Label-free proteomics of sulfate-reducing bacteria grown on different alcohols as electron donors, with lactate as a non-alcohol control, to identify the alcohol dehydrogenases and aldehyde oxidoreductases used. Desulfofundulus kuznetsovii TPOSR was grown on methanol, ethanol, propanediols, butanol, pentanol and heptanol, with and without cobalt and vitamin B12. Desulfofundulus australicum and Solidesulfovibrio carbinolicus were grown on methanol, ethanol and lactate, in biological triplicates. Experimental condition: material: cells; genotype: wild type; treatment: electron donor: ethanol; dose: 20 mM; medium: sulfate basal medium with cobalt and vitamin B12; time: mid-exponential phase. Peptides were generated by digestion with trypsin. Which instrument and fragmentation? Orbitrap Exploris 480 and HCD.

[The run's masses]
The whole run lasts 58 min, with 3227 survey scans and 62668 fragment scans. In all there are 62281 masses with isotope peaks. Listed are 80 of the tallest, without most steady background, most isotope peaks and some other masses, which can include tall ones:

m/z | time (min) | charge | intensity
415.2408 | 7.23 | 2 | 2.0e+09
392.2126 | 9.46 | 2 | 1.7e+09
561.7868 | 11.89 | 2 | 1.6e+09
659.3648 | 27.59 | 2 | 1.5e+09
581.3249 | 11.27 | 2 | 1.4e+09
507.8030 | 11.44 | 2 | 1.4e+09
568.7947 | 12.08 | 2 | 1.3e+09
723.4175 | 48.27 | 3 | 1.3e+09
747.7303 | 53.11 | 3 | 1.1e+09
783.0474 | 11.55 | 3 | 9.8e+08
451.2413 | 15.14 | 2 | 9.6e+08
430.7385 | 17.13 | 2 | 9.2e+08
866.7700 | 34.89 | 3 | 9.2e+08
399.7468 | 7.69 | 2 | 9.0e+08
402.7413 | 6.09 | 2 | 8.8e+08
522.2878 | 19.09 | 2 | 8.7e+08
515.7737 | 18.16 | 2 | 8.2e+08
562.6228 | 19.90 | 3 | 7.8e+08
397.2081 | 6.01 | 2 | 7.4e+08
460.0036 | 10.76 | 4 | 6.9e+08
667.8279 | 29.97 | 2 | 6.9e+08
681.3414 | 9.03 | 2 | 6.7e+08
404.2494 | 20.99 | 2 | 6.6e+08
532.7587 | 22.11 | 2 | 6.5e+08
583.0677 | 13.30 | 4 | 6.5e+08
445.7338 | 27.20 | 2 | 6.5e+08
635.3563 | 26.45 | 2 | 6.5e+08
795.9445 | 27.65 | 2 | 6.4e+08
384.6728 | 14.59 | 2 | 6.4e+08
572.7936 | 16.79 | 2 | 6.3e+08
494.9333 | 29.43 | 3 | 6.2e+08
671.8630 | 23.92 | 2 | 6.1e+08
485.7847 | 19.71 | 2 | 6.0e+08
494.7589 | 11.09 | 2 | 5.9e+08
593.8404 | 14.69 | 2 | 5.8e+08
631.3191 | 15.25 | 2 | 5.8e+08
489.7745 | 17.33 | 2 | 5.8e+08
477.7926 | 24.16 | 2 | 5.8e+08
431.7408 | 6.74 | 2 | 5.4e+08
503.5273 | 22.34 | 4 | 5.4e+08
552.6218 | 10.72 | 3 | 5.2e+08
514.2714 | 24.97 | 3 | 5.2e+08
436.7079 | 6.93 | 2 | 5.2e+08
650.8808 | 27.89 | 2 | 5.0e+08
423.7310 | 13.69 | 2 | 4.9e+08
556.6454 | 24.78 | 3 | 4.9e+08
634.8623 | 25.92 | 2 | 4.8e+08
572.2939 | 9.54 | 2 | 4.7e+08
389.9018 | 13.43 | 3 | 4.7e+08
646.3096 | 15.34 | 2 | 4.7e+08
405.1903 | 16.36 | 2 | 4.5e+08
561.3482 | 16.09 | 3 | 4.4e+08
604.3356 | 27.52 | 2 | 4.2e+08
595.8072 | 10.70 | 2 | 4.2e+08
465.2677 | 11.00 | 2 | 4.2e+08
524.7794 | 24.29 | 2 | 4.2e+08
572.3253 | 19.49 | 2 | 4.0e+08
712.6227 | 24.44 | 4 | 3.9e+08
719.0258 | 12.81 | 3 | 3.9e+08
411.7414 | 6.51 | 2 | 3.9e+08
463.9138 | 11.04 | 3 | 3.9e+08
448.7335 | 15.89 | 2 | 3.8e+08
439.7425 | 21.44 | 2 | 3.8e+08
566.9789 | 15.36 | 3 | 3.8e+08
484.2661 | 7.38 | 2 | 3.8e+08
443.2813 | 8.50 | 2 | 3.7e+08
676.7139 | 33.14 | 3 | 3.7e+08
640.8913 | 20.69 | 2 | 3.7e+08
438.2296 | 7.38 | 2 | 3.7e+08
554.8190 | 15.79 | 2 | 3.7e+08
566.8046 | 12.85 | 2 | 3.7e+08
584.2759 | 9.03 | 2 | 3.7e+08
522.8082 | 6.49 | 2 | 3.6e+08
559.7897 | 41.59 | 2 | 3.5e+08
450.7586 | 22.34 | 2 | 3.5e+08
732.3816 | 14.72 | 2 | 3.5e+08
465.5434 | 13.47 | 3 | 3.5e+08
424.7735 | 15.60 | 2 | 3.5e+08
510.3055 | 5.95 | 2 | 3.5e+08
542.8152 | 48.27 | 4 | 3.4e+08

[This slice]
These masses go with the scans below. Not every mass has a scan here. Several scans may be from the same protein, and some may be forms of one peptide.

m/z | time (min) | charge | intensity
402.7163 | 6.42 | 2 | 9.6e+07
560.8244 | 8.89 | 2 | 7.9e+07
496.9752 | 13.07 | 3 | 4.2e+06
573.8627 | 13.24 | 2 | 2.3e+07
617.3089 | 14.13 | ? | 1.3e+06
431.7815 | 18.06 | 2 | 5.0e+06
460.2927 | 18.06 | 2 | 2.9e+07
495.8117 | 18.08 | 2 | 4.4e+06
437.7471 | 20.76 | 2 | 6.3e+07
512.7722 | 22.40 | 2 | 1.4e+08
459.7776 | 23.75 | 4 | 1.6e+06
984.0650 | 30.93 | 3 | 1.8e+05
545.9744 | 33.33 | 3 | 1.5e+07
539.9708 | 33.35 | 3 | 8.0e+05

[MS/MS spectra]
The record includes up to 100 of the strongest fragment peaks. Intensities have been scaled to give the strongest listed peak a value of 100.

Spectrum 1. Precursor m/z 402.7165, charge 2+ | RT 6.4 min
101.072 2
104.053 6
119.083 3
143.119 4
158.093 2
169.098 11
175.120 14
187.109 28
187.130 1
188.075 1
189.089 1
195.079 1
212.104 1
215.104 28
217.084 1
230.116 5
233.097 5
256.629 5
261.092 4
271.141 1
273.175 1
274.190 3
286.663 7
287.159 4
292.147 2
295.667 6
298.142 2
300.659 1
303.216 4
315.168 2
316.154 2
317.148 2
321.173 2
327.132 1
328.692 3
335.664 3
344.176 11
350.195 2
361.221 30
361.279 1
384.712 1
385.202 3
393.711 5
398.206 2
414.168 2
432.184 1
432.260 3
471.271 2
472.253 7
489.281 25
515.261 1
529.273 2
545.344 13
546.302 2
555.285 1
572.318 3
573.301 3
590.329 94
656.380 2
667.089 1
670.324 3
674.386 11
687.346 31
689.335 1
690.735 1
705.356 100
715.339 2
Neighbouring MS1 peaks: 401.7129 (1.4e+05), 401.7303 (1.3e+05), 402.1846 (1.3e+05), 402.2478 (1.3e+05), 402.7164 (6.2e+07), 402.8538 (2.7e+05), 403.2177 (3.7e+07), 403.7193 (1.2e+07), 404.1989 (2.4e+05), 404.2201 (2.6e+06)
Proposed sequence: VDTQSVR
P(correct): 99%
From: Large ribosomal subunit protein uL1 (rplA, A0A4P6HIM8, Solidesulfovibrio carbinolicus)
Identified fragments:
175.12	y1
274.19	y2
361.22	y3
489.28	y4
590.33	y5
295.67	y5++
705.36	y6
215.10	b2
316.15	b3
158.09	y1-NH3
471.27	y4-H2O
472.25	y4-NH3
572.32	y5-H2O
573.30	y5-NH3
286.66	y5-H2O++
687.35	y6-H2O
344.18	y6-H2O++
298.14	b3-H2O
187.11	a2
393.71	precursor-H2O++
189.09	internal DT-CO
212.10	internal TQ-H2O
217.08	internal DT
230.12	internal TQ
315.17	internal QSV
317.15	internal TQS
101.07	imm(Q)

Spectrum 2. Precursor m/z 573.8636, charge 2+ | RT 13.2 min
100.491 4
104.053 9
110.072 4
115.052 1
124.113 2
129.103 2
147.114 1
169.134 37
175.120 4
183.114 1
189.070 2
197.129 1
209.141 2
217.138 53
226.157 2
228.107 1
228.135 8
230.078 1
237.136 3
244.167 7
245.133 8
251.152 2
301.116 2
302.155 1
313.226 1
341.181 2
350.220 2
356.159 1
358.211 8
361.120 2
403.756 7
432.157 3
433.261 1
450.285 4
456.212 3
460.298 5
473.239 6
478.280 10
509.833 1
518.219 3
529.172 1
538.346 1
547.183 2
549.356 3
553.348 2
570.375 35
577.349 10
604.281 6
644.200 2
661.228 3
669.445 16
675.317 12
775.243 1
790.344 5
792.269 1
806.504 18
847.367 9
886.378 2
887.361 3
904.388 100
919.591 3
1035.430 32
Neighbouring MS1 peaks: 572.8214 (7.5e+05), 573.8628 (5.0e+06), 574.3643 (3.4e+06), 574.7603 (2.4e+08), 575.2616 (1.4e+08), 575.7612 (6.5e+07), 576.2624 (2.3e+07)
Proposed sequence: AGVLHVPLGKR
P(correct): 99%
From: Large ribosomal subunit protein uL1 (rplA, A0A4P6HIM8, Solidesulfovibrio carbinolicus)
Identified fragments:
175.12	y1
570.38	y5
669.45	y6
806.50	y7
403.76	y7++
919.59	y8
460.30	y8++
509.83	y9++
538.35	y10++
228.14	b3
478.28	b5
577.35	b6
553.35	y5-NH3
450.29	a5
549.36	a6
350.22	internal VLH
110.07	imm(H)
Further peaks fit a co-eluting peptide: IMGGDAMDNPK (2+), giving y1 147.11, y2 244.17, b2 245.13, b3 302.16, y3 358.21, y4 473.24, y5 604.28, y6 675.32, y7 790.34, y8 847.37, y9 904.39, y10 1035.43

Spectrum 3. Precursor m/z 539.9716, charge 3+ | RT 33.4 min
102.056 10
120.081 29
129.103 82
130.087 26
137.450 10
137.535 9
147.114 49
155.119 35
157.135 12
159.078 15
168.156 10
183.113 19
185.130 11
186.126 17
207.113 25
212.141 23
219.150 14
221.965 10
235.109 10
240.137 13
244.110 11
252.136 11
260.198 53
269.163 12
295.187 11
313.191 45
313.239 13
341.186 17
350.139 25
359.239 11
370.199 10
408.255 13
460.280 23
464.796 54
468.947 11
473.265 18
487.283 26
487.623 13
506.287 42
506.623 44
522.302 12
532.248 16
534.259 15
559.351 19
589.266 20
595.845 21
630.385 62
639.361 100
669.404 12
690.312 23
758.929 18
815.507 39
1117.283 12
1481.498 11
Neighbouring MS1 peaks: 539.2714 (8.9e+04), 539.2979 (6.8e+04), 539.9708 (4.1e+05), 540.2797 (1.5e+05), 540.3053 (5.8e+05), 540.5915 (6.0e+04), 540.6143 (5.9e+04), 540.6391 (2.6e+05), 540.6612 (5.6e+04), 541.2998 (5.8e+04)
Proposed sequence: TGT[Dehydrated]VSFDIGKAVAELK
P(correct): 85%
From: Large ribosomal subunit protein uL1 (rplA, A0A4P6HIM8, Solidesulfovibrio carbinolicus)
Identified fragments:
147.11	y1
260.20	y2
460.28	y4
559.35	y5
630.39	y6
815.51	y8
408.26	y8++
464.80	y9++
595.85	y11++
639.36	y12++
487.28	y14+++
758.93	y15++
506.29	y15+++
159.08	b2
341.19	b4
690.31	b7
129.10	y1-H2O
130.09	y1-NH3
313.19	a4
155.12	internal T[Dehydrated]V-CO
183.11	internal T[Dehydrated]V
186.13	internal GK
207.11	internal SF-CO
235.11	internal SF
240.14	internal GT[Dehydrated]V
350.14	internal SFD
102.06	imm(E)
120.08	imm(F)
506.62	y15+++ isotope

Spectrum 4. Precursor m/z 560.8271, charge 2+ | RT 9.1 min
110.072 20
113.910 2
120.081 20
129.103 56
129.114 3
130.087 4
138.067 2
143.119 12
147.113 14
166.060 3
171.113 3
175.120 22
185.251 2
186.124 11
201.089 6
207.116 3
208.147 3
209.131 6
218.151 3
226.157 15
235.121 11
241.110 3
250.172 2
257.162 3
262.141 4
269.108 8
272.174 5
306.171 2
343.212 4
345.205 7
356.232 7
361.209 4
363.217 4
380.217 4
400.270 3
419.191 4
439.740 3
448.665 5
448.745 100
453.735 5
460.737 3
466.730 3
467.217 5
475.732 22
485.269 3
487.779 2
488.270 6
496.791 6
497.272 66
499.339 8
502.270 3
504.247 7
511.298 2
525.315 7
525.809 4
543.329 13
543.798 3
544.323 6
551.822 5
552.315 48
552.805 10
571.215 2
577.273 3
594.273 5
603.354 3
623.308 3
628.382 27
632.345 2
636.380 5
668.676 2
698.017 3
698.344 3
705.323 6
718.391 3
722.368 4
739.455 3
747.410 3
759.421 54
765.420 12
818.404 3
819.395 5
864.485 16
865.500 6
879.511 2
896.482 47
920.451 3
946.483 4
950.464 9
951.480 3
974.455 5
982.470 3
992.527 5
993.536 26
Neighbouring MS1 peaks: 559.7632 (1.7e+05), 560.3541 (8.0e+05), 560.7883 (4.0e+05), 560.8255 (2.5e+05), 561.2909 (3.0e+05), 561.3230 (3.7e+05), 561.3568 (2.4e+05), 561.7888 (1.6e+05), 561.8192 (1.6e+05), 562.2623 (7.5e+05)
Proposed sequence: AGKVEFKVDK
P(correct): 99%
From: Large ribosomal subunit protein uL1 (rplA, A0A4P6HIM8, Solidesulfovibrio carbinolicus)
Identified fragments:
147.11	y1
262.14	y2
361.21	y3
636.38	y5
765.42	y6
864.49	y7
496.79	y8++
257.16	b3
356.23	b4
485.27	b5
632.35	b6
129.10	y1-H2O
130.09	y1-NH3
747.41	y6-H2O
487.78	y8-H2O++
551.82	precursor-H2O++
552.32	precursor-NH3++
120.08	imm(F)

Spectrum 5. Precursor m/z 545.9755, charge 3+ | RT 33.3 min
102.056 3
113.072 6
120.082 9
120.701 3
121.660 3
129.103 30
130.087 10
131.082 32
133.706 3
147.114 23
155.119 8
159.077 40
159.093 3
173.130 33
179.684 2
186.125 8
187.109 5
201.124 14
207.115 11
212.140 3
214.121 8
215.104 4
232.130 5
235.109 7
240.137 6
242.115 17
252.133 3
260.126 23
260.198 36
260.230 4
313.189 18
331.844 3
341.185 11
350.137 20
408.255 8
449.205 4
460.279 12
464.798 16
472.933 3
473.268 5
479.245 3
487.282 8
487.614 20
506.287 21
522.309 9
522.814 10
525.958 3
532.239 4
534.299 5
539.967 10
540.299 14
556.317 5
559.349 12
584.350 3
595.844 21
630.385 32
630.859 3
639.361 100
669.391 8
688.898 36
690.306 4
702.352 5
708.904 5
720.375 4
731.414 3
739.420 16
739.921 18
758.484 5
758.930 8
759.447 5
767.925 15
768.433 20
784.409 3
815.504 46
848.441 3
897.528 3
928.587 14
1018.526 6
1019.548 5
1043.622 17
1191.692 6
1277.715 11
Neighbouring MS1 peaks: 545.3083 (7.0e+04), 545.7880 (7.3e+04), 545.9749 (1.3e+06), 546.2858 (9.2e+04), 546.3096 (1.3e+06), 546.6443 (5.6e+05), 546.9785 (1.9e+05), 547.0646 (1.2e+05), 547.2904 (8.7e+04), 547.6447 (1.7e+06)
Relative to scan 3, the neutral mass is about 18.01 Da heavier. Shared peaks include scan 3's y4, y5, y6, y8, y8++, y9++, y11++ and y12++. Moved by the same mass, divided by the ion's charge: scan 3's y15++ to 767.93.
Proposed sequence: TGTVSFDIGKAVAELK
P(correct): 99%
From: Large ribosomal subunit protein uL1 (rplA, A0A4P6HIM8, Solidesulfovibrio carbinolicus)
Identified fragments:
147.11	y1
260.20	y2
460.28	y4
559.35	y5
630.39	y6
758.48	y7
815.50	y8
408.26	y8++
928.59	y9
464.80	y9++
1043.62	y10
522.31	y10++
595.84	y11++
1277.72	y12
639.36	y12++
688.90	y13++
739.42	y14++
767.93	y15++
159.08	b2
260.13	b3
129.10	y1-H2O
130.09	y1-NH3
758.93	y15-H2O++
242.12	b3-H2O
341.19	b4-H2O
131.08	a2
232.13	a3
539.97	precursor-H2O+++
540.30	precursor-NH3+++
173.13	internal TV-CO
186.13	internal GK
187.11	internal VS
201.12	internal TV
207.12	internal SF-CO
235.11	internal SF
350.14	internal SFD
449.21	internal VSFD
102.06	imm(E)
120.08	imm(F)
522.81	y10++ isotope
739.92	y14++ isotope
768.43	y15++ isotope

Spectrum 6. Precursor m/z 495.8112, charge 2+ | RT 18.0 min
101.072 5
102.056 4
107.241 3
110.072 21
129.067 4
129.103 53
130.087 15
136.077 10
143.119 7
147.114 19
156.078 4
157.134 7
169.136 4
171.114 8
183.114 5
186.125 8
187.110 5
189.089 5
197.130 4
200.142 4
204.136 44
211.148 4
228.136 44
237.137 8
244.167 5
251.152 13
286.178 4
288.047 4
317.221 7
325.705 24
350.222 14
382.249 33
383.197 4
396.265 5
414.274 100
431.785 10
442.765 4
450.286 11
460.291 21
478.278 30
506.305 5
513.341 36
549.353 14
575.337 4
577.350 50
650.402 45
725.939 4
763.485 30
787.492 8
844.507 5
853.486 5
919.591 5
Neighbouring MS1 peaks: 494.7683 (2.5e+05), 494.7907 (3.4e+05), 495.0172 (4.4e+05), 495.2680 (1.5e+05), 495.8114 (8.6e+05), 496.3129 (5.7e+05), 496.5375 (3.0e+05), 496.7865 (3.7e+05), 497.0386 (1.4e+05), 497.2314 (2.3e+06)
Compared with scan 2, this peptide measures about 156.10 Da lighter. Shared peaks include scan 2's b3, b5 and b6. Moved by the same mass, divided by the ion's charge: that scan's y5 to 414.27 (y4 here), y6 to 513.34 (y5 here), y7 to 650.40 (y6 here), y7++ to 325.71 (y6++ here), y8 to 763.49 (y7 here).
Proposed sequence: AGVLHVPLGK
P(correct): 99%
From: Large ribosomal subunit protein uL1 (rplA, A0A4P6HIM8, Solidesulfovibrio carbinolicus)
Identified fragments:
147.11	y1
204.14	y2
317.22	y3
414.27	y4
513.34	y5
650.40	y6
325.71	y6++
763.49	y7
382.25	y7++
431.79	y8++
919.59	y9
460.29	y9++
129.07	b2
228.14	b3
478.28	b5
577.35	b6
787.49	b8
844.51	b9
129.10	y1-H2O
130.09	y1-NH3
186.13	y2-H2O
187.11	y2-NH3
396.27	y4-H2O
101.07	a2
200.14	a3
450.29	a5
549.35	a6
143.12	internal LG-CO
169.14	internal VP-CO
171.11	internal LG
197.13	internal VP
237.14	internal HV
251.15	internal LH
350.22	internal VLH
110.07	imm(H)

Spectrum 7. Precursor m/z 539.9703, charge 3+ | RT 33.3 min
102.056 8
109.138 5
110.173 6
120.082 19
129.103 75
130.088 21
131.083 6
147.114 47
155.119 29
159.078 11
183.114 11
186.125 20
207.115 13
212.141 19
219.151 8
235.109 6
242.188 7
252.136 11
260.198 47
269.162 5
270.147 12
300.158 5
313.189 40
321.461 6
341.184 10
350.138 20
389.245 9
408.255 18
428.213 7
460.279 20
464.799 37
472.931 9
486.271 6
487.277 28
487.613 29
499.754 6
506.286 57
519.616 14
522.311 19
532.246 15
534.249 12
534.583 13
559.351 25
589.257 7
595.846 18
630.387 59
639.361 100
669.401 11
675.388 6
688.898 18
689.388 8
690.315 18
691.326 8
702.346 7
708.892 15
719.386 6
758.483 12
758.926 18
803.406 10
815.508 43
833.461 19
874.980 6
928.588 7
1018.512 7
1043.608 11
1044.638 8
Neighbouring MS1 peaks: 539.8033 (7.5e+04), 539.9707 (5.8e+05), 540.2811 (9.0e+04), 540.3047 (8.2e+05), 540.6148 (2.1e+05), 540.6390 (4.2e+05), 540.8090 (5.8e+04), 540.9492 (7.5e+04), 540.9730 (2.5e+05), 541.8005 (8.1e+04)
Same precursor as scan 3 and at about the same time. The peaks in common include that scan's y8, y8++, y9++, y11++, y12++, y14+++, y15++ and y15+++.
Proposed sequence: TGT[Dehydrated]VSFDIGKAVAELK
P(correct): 85%
From: Large ribosomal subunit protein uL1 (rplA, A0A4P6HIM8, Solidesulfovibrio carbinolicus)
Identified fragments:
147.11	y1
260.20	y2
389.25	y3
460.28	y4
559.35	y5
630.39	y6
758.48	y7
815.51	y8
408.26	y8++
928.59	y9
464.80	y9++
1043.61	y10
522.31	y10++
595.85	y11++
639.36	y12++
688.90	y13++
487.28	y14+++
758.93	y15++
506.29	y15+++
159.08	b2
341.18	b4
428.21	b5
690.32	b7
803.41	b8
129.10	y1-H2O
130.09	y1-NH3
242.19	y2-H2O
131.08	a2
313.19	a4
155.12	internal T[Dehydrated]V-CO
183.11	internal T[Dehydrated]V
186.13	internal GK
207.12	internal SF-CO
235.11	internal SF
252.14	internal T[Dehydrated]VS-H2O
270.15	internal T[Dehydrated]VS
300.16	internal VAE
350.14	internal SFD
102.06	imm(E)
120.08	imm(F)
487.61	y14+++ isotope

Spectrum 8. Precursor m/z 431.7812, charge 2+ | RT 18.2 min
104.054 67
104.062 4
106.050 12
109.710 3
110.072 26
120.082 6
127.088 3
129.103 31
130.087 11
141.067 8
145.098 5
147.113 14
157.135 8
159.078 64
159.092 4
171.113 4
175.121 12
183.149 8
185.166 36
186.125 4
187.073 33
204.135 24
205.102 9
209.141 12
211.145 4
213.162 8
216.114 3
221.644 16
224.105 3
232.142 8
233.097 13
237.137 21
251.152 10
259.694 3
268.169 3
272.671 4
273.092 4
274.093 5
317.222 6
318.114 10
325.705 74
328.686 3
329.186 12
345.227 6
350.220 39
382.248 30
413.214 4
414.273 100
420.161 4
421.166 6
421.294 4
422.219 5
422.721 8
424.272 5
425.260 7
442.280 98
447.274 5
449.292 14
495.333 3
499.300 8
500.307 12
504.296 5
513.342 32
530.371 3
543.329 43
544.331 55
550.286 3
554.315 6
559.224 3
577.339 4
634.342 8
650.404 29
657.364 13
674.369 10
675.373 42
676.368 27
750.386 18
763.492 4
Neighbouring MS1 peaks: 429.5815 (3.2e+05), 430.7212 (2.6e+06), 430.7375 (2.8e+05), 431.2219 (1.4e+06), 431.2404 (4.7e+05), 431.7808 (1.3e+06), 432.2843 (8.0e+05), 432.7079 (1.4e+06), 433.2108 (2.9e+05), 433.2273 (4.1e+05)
Relative to scan 6, this peptide measures about 128.06 Da lighter. The two peak together, so the shorter may have broken off the longer in the ion source. Recurring here: that scan's y2, y3, y4, y5, y6, y6++, y7 and y7++. Shifted by that mass: that scan's b5 to 350.22 (b3 here), b6 to 449.29 (b4 here).
Proposed sequence: VLHVPLGK
P(correct): 99%
From: Large ribosomal subunit protein uL1 (rplA, A0A4P6HIM8, Solidesulfovibrio carbinolicus)
Identified fragments:
147.11	y1
204.14	y2
317.22	y3
414.27	y4
513.34	y5
650.40	y6
325.71	y6++
763.49	y7
382.25	y7++
213.16	b2
350.22	b3
449.29	b4
129.10	y1-H2O
130.09	y1-NH3
186.13	y2-H2O
185.17	a2
421.29	a4
268.17	internal PLG
447.27	internal LHVP
110.07	imm(H)

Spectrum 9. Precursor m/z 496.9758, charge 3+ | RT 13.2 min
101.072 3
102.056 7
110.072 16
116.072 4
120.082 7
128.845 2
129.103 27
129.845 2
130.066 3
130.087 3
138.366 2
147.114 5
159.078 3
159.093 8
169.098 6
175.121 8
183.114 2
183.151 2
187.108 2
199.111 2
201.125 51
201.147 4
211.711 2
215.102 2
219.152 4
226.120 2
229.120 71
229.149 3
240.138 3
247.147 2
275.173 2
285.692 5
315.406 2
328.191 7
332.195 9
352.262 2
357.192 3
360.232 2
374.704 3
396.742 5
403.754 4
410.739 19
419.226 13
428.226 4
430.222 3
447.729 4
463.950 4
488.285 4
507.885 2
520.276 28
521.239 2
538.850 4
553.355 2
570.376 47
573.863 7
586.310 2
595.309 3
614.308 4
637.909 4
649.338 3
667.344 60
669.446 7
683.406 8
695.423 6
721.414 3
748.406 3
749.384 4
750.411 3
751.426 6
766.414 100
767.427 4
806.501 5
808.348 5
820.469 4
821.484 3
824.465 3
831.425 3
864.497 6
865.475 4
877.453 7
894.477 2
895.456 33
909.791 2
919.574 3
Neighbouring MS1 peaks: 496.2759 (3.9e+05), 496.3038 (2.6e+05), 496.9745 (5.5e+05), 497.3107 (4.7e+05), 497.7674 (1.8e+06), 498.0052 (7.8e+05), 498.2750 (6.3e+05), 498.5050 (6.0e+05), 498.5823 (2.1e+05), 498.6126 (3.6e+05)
Compared with scan 2, the neutral mass is about 342.19 Da heavier. The peaks in common include scan 2's y1, y5, y6, y7, y7++ and y8. Shifted by that mass: that scan's b5 to 820.47 (b8 here).
Proposed sequence: VDKAGVLHVPLGKR
P(correct): 99%
From: Large ribosomal subunit protein uL1 (rplA, A0A4P6HIM8, Solidesulfovibrio carbinolicus)
Identified fragments:
175.12	y1
360.23	y3
570.38	y5
285.69	y5++
669.45	y6
806.50	y7
403.75	y7++
919.57	y8
573.86	y11++
637.91	y12++
695.42	y13++
463.95	y13+++
215.10	b2
683.41	b7
820.47	b8
410.74	b8++
553.36	y5-NH3
199.11	b4-NH3++
187.11	a2
110.07	imm(H)
Further peaks fit a co-eluting peptide: VEVFTSGQK (2+), giving y1 147.11, b2 229.12, y2 275.17, b3 328.19, y3 332.20, y4 419.23, y5 520.28, y6 667.34, y7 766.41, y8 895.46

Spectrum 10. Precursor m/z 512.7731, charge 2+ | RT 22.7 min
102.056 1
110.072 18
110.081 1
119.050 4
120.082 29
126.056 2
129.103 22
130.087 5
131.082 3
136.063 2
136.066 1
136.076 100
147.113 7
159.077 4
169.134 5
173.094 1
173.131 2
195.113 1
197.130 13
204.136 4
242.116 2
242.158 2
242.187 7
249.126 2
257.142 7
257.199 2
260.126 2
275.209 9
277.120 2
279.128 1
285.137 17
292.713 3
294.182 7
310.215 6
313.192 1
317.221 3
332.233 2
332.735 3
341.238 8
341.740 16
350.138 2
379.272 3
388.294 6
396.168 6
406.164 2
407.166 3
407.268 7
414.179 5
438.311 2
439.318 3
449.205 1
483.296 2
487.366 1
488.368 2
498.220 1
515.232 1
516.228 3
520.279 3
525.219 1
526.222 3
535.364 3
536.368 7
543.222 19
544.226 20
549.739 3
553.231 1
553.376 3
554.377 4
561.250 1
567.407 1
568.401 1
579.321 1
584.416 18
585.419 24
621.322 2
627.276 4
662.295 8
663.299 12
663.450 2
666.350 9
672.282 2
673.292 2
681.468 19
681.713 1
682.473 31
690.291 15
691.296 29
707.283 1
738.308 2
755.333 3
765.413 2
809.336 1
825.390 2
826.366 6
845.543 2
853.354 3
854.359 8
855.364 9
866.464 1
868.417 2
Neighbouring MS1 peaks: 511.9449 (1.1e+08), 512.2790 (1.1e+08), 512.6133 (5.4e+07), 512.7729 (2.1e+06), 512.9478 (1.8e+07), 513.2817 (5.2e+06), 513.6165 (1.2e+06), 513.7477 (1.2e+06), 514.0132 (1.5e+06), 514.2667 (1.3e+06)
Relative to scan 5, this peptide measures about 611.37 Da lighter. Shared peaks include scan 5's b2, b3 and y1. Moved by the same mass: that scan's y8 to 204.14 (y2 here), y9 to 317.22 (y3 here), y12 to 666.35 (y6 here).
Proposed sequence: TGTVSFDIGK
P(correct): 90%
From: Large ribosomal subunit protein uL1 (rplA, A0A4P6HIM8, Solidesulfovibrio carbinolicus)
Identified fragments:
147.11	y1
204.14	y2
317.22	y3
579.32	y5
666.35	y6
765.41	y7
866.46	y8
159.08	b2
260.13	b3
129.10	y1-H2O
130.09	y1-NH3
242.12	b3-H2O
131.08	a2
120.08	imm(F)
Further peaks fit a co-eluting peptide: HFEEFYPPVIKK (3+), giving y2 275.21, b2 285.14, y3 388.29, b3 414.18, y4 487.37, b4 543.22, y5 584.42, y6 681.47, b5 690.29, b6 853.35

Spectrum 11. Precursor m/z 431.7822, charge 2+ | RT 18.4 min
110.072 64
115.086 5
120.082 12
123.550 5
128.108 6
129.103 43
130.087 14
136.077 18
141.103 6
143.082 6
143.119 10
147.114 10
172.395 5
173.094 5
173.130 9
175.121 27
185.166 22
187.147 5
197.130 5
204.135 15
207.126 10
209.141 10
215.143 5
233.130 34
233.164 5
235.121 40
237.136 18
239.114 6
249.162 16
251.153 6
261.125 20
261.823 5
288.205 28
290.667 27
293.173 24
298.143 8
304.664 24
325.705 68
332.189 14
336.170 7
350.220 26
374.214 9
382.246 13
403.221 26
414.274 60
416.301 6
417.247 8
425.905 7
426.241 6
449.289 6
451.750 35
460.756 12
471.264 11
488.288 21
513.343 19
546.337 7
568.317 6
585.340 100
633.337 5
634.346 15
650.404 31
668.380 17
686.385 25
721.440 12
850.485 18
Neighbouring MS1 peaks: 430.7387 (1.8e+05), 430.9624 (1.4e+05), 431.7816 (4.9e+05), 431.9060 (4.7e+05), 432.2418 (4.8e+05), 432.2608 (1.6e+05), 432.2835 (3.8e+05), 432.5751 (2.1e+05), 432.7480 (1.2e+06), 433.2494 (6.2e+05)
Same precursor as scan 8 and at about the same time. Shared peaks include scan 8's b4, y1, y2, y4, y5, y6, y6++ and y7++.
Proposed sequence: VLHVPLGK
P(correct): 99%
From: Large ribosomal subunit protein uL1 (rplA, A0A4P6HIM8, Solidesulfovibrio carbinolicus)
Identified fragments:
147.11	y1
204.14	y2
414.27	y4
513.34	y5
650.40	y6
325.71	y6++
382.25	y7++
350.22	b3
449.29	b4
546.34	b5
129.10	y1-H2O
130.09	y1-NH3
185.17	a2
110.07	imm(H)

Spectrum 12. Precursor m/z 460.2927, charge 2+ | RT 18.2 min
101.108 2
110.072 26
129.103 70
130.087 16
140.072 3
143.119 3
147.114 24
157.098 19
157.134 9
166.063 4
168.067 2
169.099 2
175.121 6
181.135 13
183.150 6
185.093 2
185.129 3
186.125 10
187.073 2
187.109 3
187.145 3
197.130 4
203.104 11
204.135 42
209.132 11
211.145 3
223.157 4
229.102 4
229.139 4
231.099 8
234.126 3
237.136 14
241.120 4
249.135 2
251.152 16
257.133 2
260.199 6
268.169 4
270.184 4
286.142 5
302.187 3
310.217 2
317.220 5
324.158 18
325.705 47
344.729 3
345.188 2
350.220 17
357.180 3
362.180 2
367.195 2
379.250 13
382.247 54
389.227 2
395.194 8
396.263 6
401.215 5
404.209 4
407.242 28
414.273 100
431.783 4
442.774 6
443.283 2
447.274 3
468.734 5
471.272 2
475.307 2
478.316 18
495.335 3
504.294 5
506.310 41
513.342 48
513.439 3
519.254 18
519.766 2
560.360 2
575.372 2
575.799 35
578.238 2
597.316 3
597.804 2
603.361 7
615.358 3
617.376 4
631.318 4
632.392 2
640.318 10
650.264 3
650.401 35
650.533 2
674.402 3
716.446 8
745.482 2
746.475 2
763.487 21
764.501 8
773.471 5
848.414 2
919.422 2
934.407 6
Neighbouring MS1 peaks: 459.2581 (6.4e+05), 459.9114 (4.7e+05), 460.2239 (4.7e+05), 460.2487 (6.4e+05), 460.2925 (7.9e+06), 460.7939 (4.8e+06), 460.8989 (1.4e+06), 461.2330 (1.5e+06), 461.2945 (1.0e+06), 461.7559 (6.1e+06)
Compared with scan 11, the neutral mass is about 57.02 Da heavier. The two peak together, so the shorter may have broken off the longer in the ion source. Recurring here: scan 11's y1, y2, y4, y5, y6, y6++ and y7++. Moved by the same mass: that scan's b3 to 407.24 (b4 here), b4 to 506.31 (b5 here), b5 to 603.36 (b6 here).
Proposed sequence: GVLHVPLGK
P(correct): 99%
From: Large ribosomal subunit protein uL1 (rplA, A0A4P6HIM8, Solidesulfovibrio carbinolicus)
Identified fragments:
147.11	y1
204.14	y2
317.22	y3
414.27	y4
513.34	y5
650.40	y6
325.71	y6++
763.49	y7
382.25	y7++
431.78	y8++
157.10	b2
270.18	b3
407.24	b4
506.31	b5
603.36	b6
302.19	b6++
716.45	b7
773.47	b8
130.09	y1-NH3
186.13	y2-H2O
187.11	y2-NH3
396.26	y4-H2O
129.10	a2
379.25	a4
478.32	a5
575.37	a6
183.15	internal PL-CO
197.13	internal VP
211.15	internal PL
223.16	internal LH-CO
237.14	internal HV
251.15	internal LH
268.17	internal PLG
310.22	internal VPL
350.22	internal VLH
447.27	internal LHVP
101.11	imm(K)
110.07	imm(H)

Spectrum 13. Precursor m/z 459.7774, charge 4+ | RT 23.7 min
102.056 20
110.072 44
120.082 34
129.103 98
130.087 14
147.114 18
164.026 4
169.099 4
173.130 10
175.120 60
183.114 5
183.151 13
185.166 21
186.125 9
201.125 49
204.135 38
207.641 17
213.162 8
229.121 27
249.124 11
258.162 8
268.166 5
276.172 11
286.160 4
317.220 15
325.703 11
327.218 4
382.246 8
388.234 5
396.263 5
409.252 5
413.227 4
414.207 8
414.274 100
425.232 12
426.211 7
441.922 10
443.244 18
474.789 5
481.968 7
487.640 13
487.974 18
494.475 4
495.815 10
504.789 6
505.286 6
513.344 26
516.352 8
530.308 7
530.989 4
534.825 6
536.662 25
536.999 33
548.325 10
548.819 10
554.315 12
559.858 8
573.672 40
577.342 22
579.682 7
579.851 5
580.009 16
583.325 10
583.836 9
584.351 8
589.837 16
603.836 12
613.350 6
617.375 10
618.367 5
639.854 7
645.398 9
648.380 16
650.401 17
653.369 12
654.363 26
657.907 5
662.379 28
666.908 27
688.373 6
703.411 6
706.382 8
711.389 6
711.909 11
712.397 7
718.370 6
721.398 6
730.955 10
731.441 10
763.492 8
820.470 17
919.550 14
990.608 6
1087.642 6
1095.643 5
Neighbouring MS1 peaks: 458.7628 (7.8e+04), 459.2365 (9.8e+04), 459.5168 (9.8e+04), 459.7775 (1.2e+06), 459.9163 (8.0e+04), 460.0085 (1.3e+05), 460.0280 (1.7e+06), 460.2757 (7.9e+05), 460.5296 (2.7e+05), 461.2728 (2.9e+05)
Against scan 6, the neutral mass is about 845.47 Da heavier. Shared peaks include that scan's y2, y3, y4, y5, y6, y6++, y7 and y7++.
Proposed sequence: VEFKVDKAGVLHVPLGK
P(correct): 99%
From: Large ribosomal subunit protein uL1 (rplA, A0A4P6HIM8, Solidesulfovibrio carbinolicus)
Identified fragments:
147.11	y1
204.14	y2
317.22	y3
414.27	y4
207.64	y4++
513.34	y5
650.40	y6
325.70	y6++
763.49	y7
382.25	y7++
990.61	y10
495.82	y10++
559.86	y11++
617.38	y12++
666.91	y13++
730.96	y14++
487.64	y14+++
536.66	y15+++
579.68	y16+++
229.12	b2
662.38	b12++
441.92	b12+++
711.91	b13++
129.10	y1-H2O
130.09	y1-NH3
186.13	y2-H2O
396.26	y4-H2O
657.91	y13-H2O++
653.37	b12-H2O++
201.13	a2
185.17	internal VL-CO
213.16	internal VL
268.17	internal PLG
276.17	internal FK
102.06	imm(E)
110.07	imm(H)
120.08	imm(F)
487.97	y14+++ isotope
537.00	y15+++ isotope

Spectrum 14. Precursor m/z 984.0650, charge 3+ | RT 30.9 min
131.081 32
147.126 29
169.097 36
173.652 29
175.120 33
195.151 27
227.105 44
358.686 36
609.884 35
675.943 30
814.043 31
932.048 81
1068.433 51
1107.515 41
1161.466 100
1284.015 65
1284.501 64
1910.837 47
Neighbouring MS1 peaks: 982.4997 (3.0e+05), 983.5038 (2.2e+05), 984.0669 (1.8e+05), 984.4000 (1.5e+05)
Proposed sequence: no reliable match

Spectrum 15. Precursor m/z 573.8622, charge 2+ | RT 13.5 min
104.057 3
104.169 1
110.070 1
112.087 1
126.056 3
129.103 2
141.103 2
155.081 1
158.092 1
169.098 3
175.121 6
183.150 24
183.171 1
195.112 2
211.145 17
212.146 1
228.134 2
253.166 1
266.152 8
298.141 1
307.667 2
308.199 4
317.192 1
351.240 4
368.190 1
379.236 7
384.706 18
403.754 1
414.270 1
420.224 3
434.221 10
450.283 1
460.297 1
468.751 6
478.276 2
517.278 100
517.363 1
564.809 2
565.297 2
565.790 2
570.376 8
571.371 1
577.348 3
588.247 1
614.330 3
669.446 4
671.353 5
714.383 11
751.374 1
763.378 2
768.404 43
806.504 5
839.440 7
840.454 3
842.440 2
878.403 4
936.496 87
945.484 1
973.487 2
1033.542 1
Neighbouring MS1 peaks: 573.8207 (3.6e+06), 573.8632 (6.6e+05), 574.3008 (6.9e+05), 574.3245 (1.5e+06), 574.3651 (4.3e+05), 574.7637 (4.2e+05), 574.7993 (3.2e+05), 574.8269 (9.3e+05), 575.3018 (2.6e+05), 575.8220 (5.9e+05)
Same precursor as scan 2 and at about the same time. Shared peaks include scan 2's b5, b6, y1, y5, y6, y7, y7++ and y8++.
Proposed sequence: AGVLHVPLGKR
P(correct): 90%
From: Large ribosomal subunit protein uL1 (rplA, A0A4P6HIM8, Solidesulfovibrio carbinolicus)
Identified fragments:
175.12	y1
570.38	y5
669.45	y6
806.50	y7
403.75	y7++
460.30	y8++
228.13	b3
478.28	b5
577.35	b6
158.09	y1-NH3
450.28	a5
110.07	imm(H)
112.09	imm(R-NH3)
Further peaks fit a co-eluting peptide: LPPAPGPAEAAR (2+), giving b2 211.15, b3 308.20, y3 317.19, b4 379.24, y5 517.28, y6 614.33, y7 671.35, y8 768.40, y9 839.44, y10 936.50, y11 1033.54

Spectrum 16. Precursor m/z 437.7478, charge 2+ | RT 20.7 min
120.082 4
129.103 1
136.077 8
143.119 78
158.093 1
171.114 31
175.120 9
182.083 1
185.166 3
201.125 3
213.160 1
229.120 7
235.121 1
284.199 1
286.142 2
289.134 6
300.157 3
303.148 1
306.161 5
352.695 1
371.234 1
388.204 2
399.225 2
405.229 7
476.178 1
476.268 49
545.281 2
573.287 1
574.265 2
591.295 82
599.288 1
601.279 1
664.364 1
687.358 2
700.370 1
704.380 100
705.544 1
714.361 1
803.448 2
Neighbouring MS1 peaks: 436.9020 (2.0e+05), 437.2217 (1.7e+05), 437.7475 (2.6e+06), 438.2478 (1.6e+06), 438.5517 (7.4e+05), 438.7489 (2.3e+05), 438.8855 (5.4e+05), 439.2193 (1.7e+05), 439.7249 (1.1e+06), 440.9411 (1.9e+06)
Proposed sequence: AVIDAVMR
P(correct): 99%
From: Large ribosomal subunit protein uL1 (rplA, A0A4P6HIM8, Solidesulfovibrio carbinolicus)
Identified fragments:
175.12	y1
306.16	y2
405.23	y3
476.27	y4
591.30	y5
704.38	y6
352.70	y6++
803.45	y7
171.11	b2
284.20	b3
399.23	b4
700.37	b7
158.09	y1-NH3
289.13	y2-NH3
388.20	y3-NH3
573.29	y5-H2O
574.27	y5-NH3
687.36	y6-NH3
143.12	a2
371.23	a4
185.17	internal VI-CO
201.13	internal ID-CO
213.16	internal VI
229.12	internal ID
286.14	internal DAV
300.16	internal IDA

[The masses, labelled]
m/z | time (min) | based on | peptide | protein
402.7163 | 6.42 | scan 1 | VDTQSVR | rplA
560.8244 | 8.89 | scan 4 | AGKVEFKVDK | rplA
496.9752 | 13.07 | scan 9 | VDKAGVLHVPLGKR | rplA
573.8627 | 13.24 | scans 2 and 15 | AGVLHVPLGKR | rplA
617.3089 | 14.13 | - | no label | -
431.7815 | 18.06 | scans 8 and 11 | VLHVPLGK | rplA
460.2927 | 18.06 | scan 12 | GVLHVPLGK | rplA
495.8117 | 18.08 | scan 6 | AGVLHVPLGK | rplA
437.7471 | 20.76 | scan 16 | AVIDAVMR | rplA
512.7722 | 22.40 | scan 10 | TGTVSFDIGK | rplA
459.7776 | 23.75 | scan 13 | VEFKVDKAGVLHVPLGK | rplA
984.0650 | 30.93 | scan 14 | no label | -
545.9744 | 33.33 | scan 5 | TGTVSFDIGKAVAELK | rplA
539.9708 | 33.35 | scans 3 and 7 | TGT[Dehydrated]VSFDIGKAVAELK | rplA

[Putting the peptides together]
- Scans 1, 2, 3, 4, 5, 6, 7, 8, 9, 10, 11, 12, 13, 15 and 16: 11 peptides of Large ribosomal subunit protein uL1 (rplA, A0A4P6HIM8, Solidesulfovibrio carbinolicus). These scans cover residues 142-178, 191-198 and 224-230 of its 235 residues.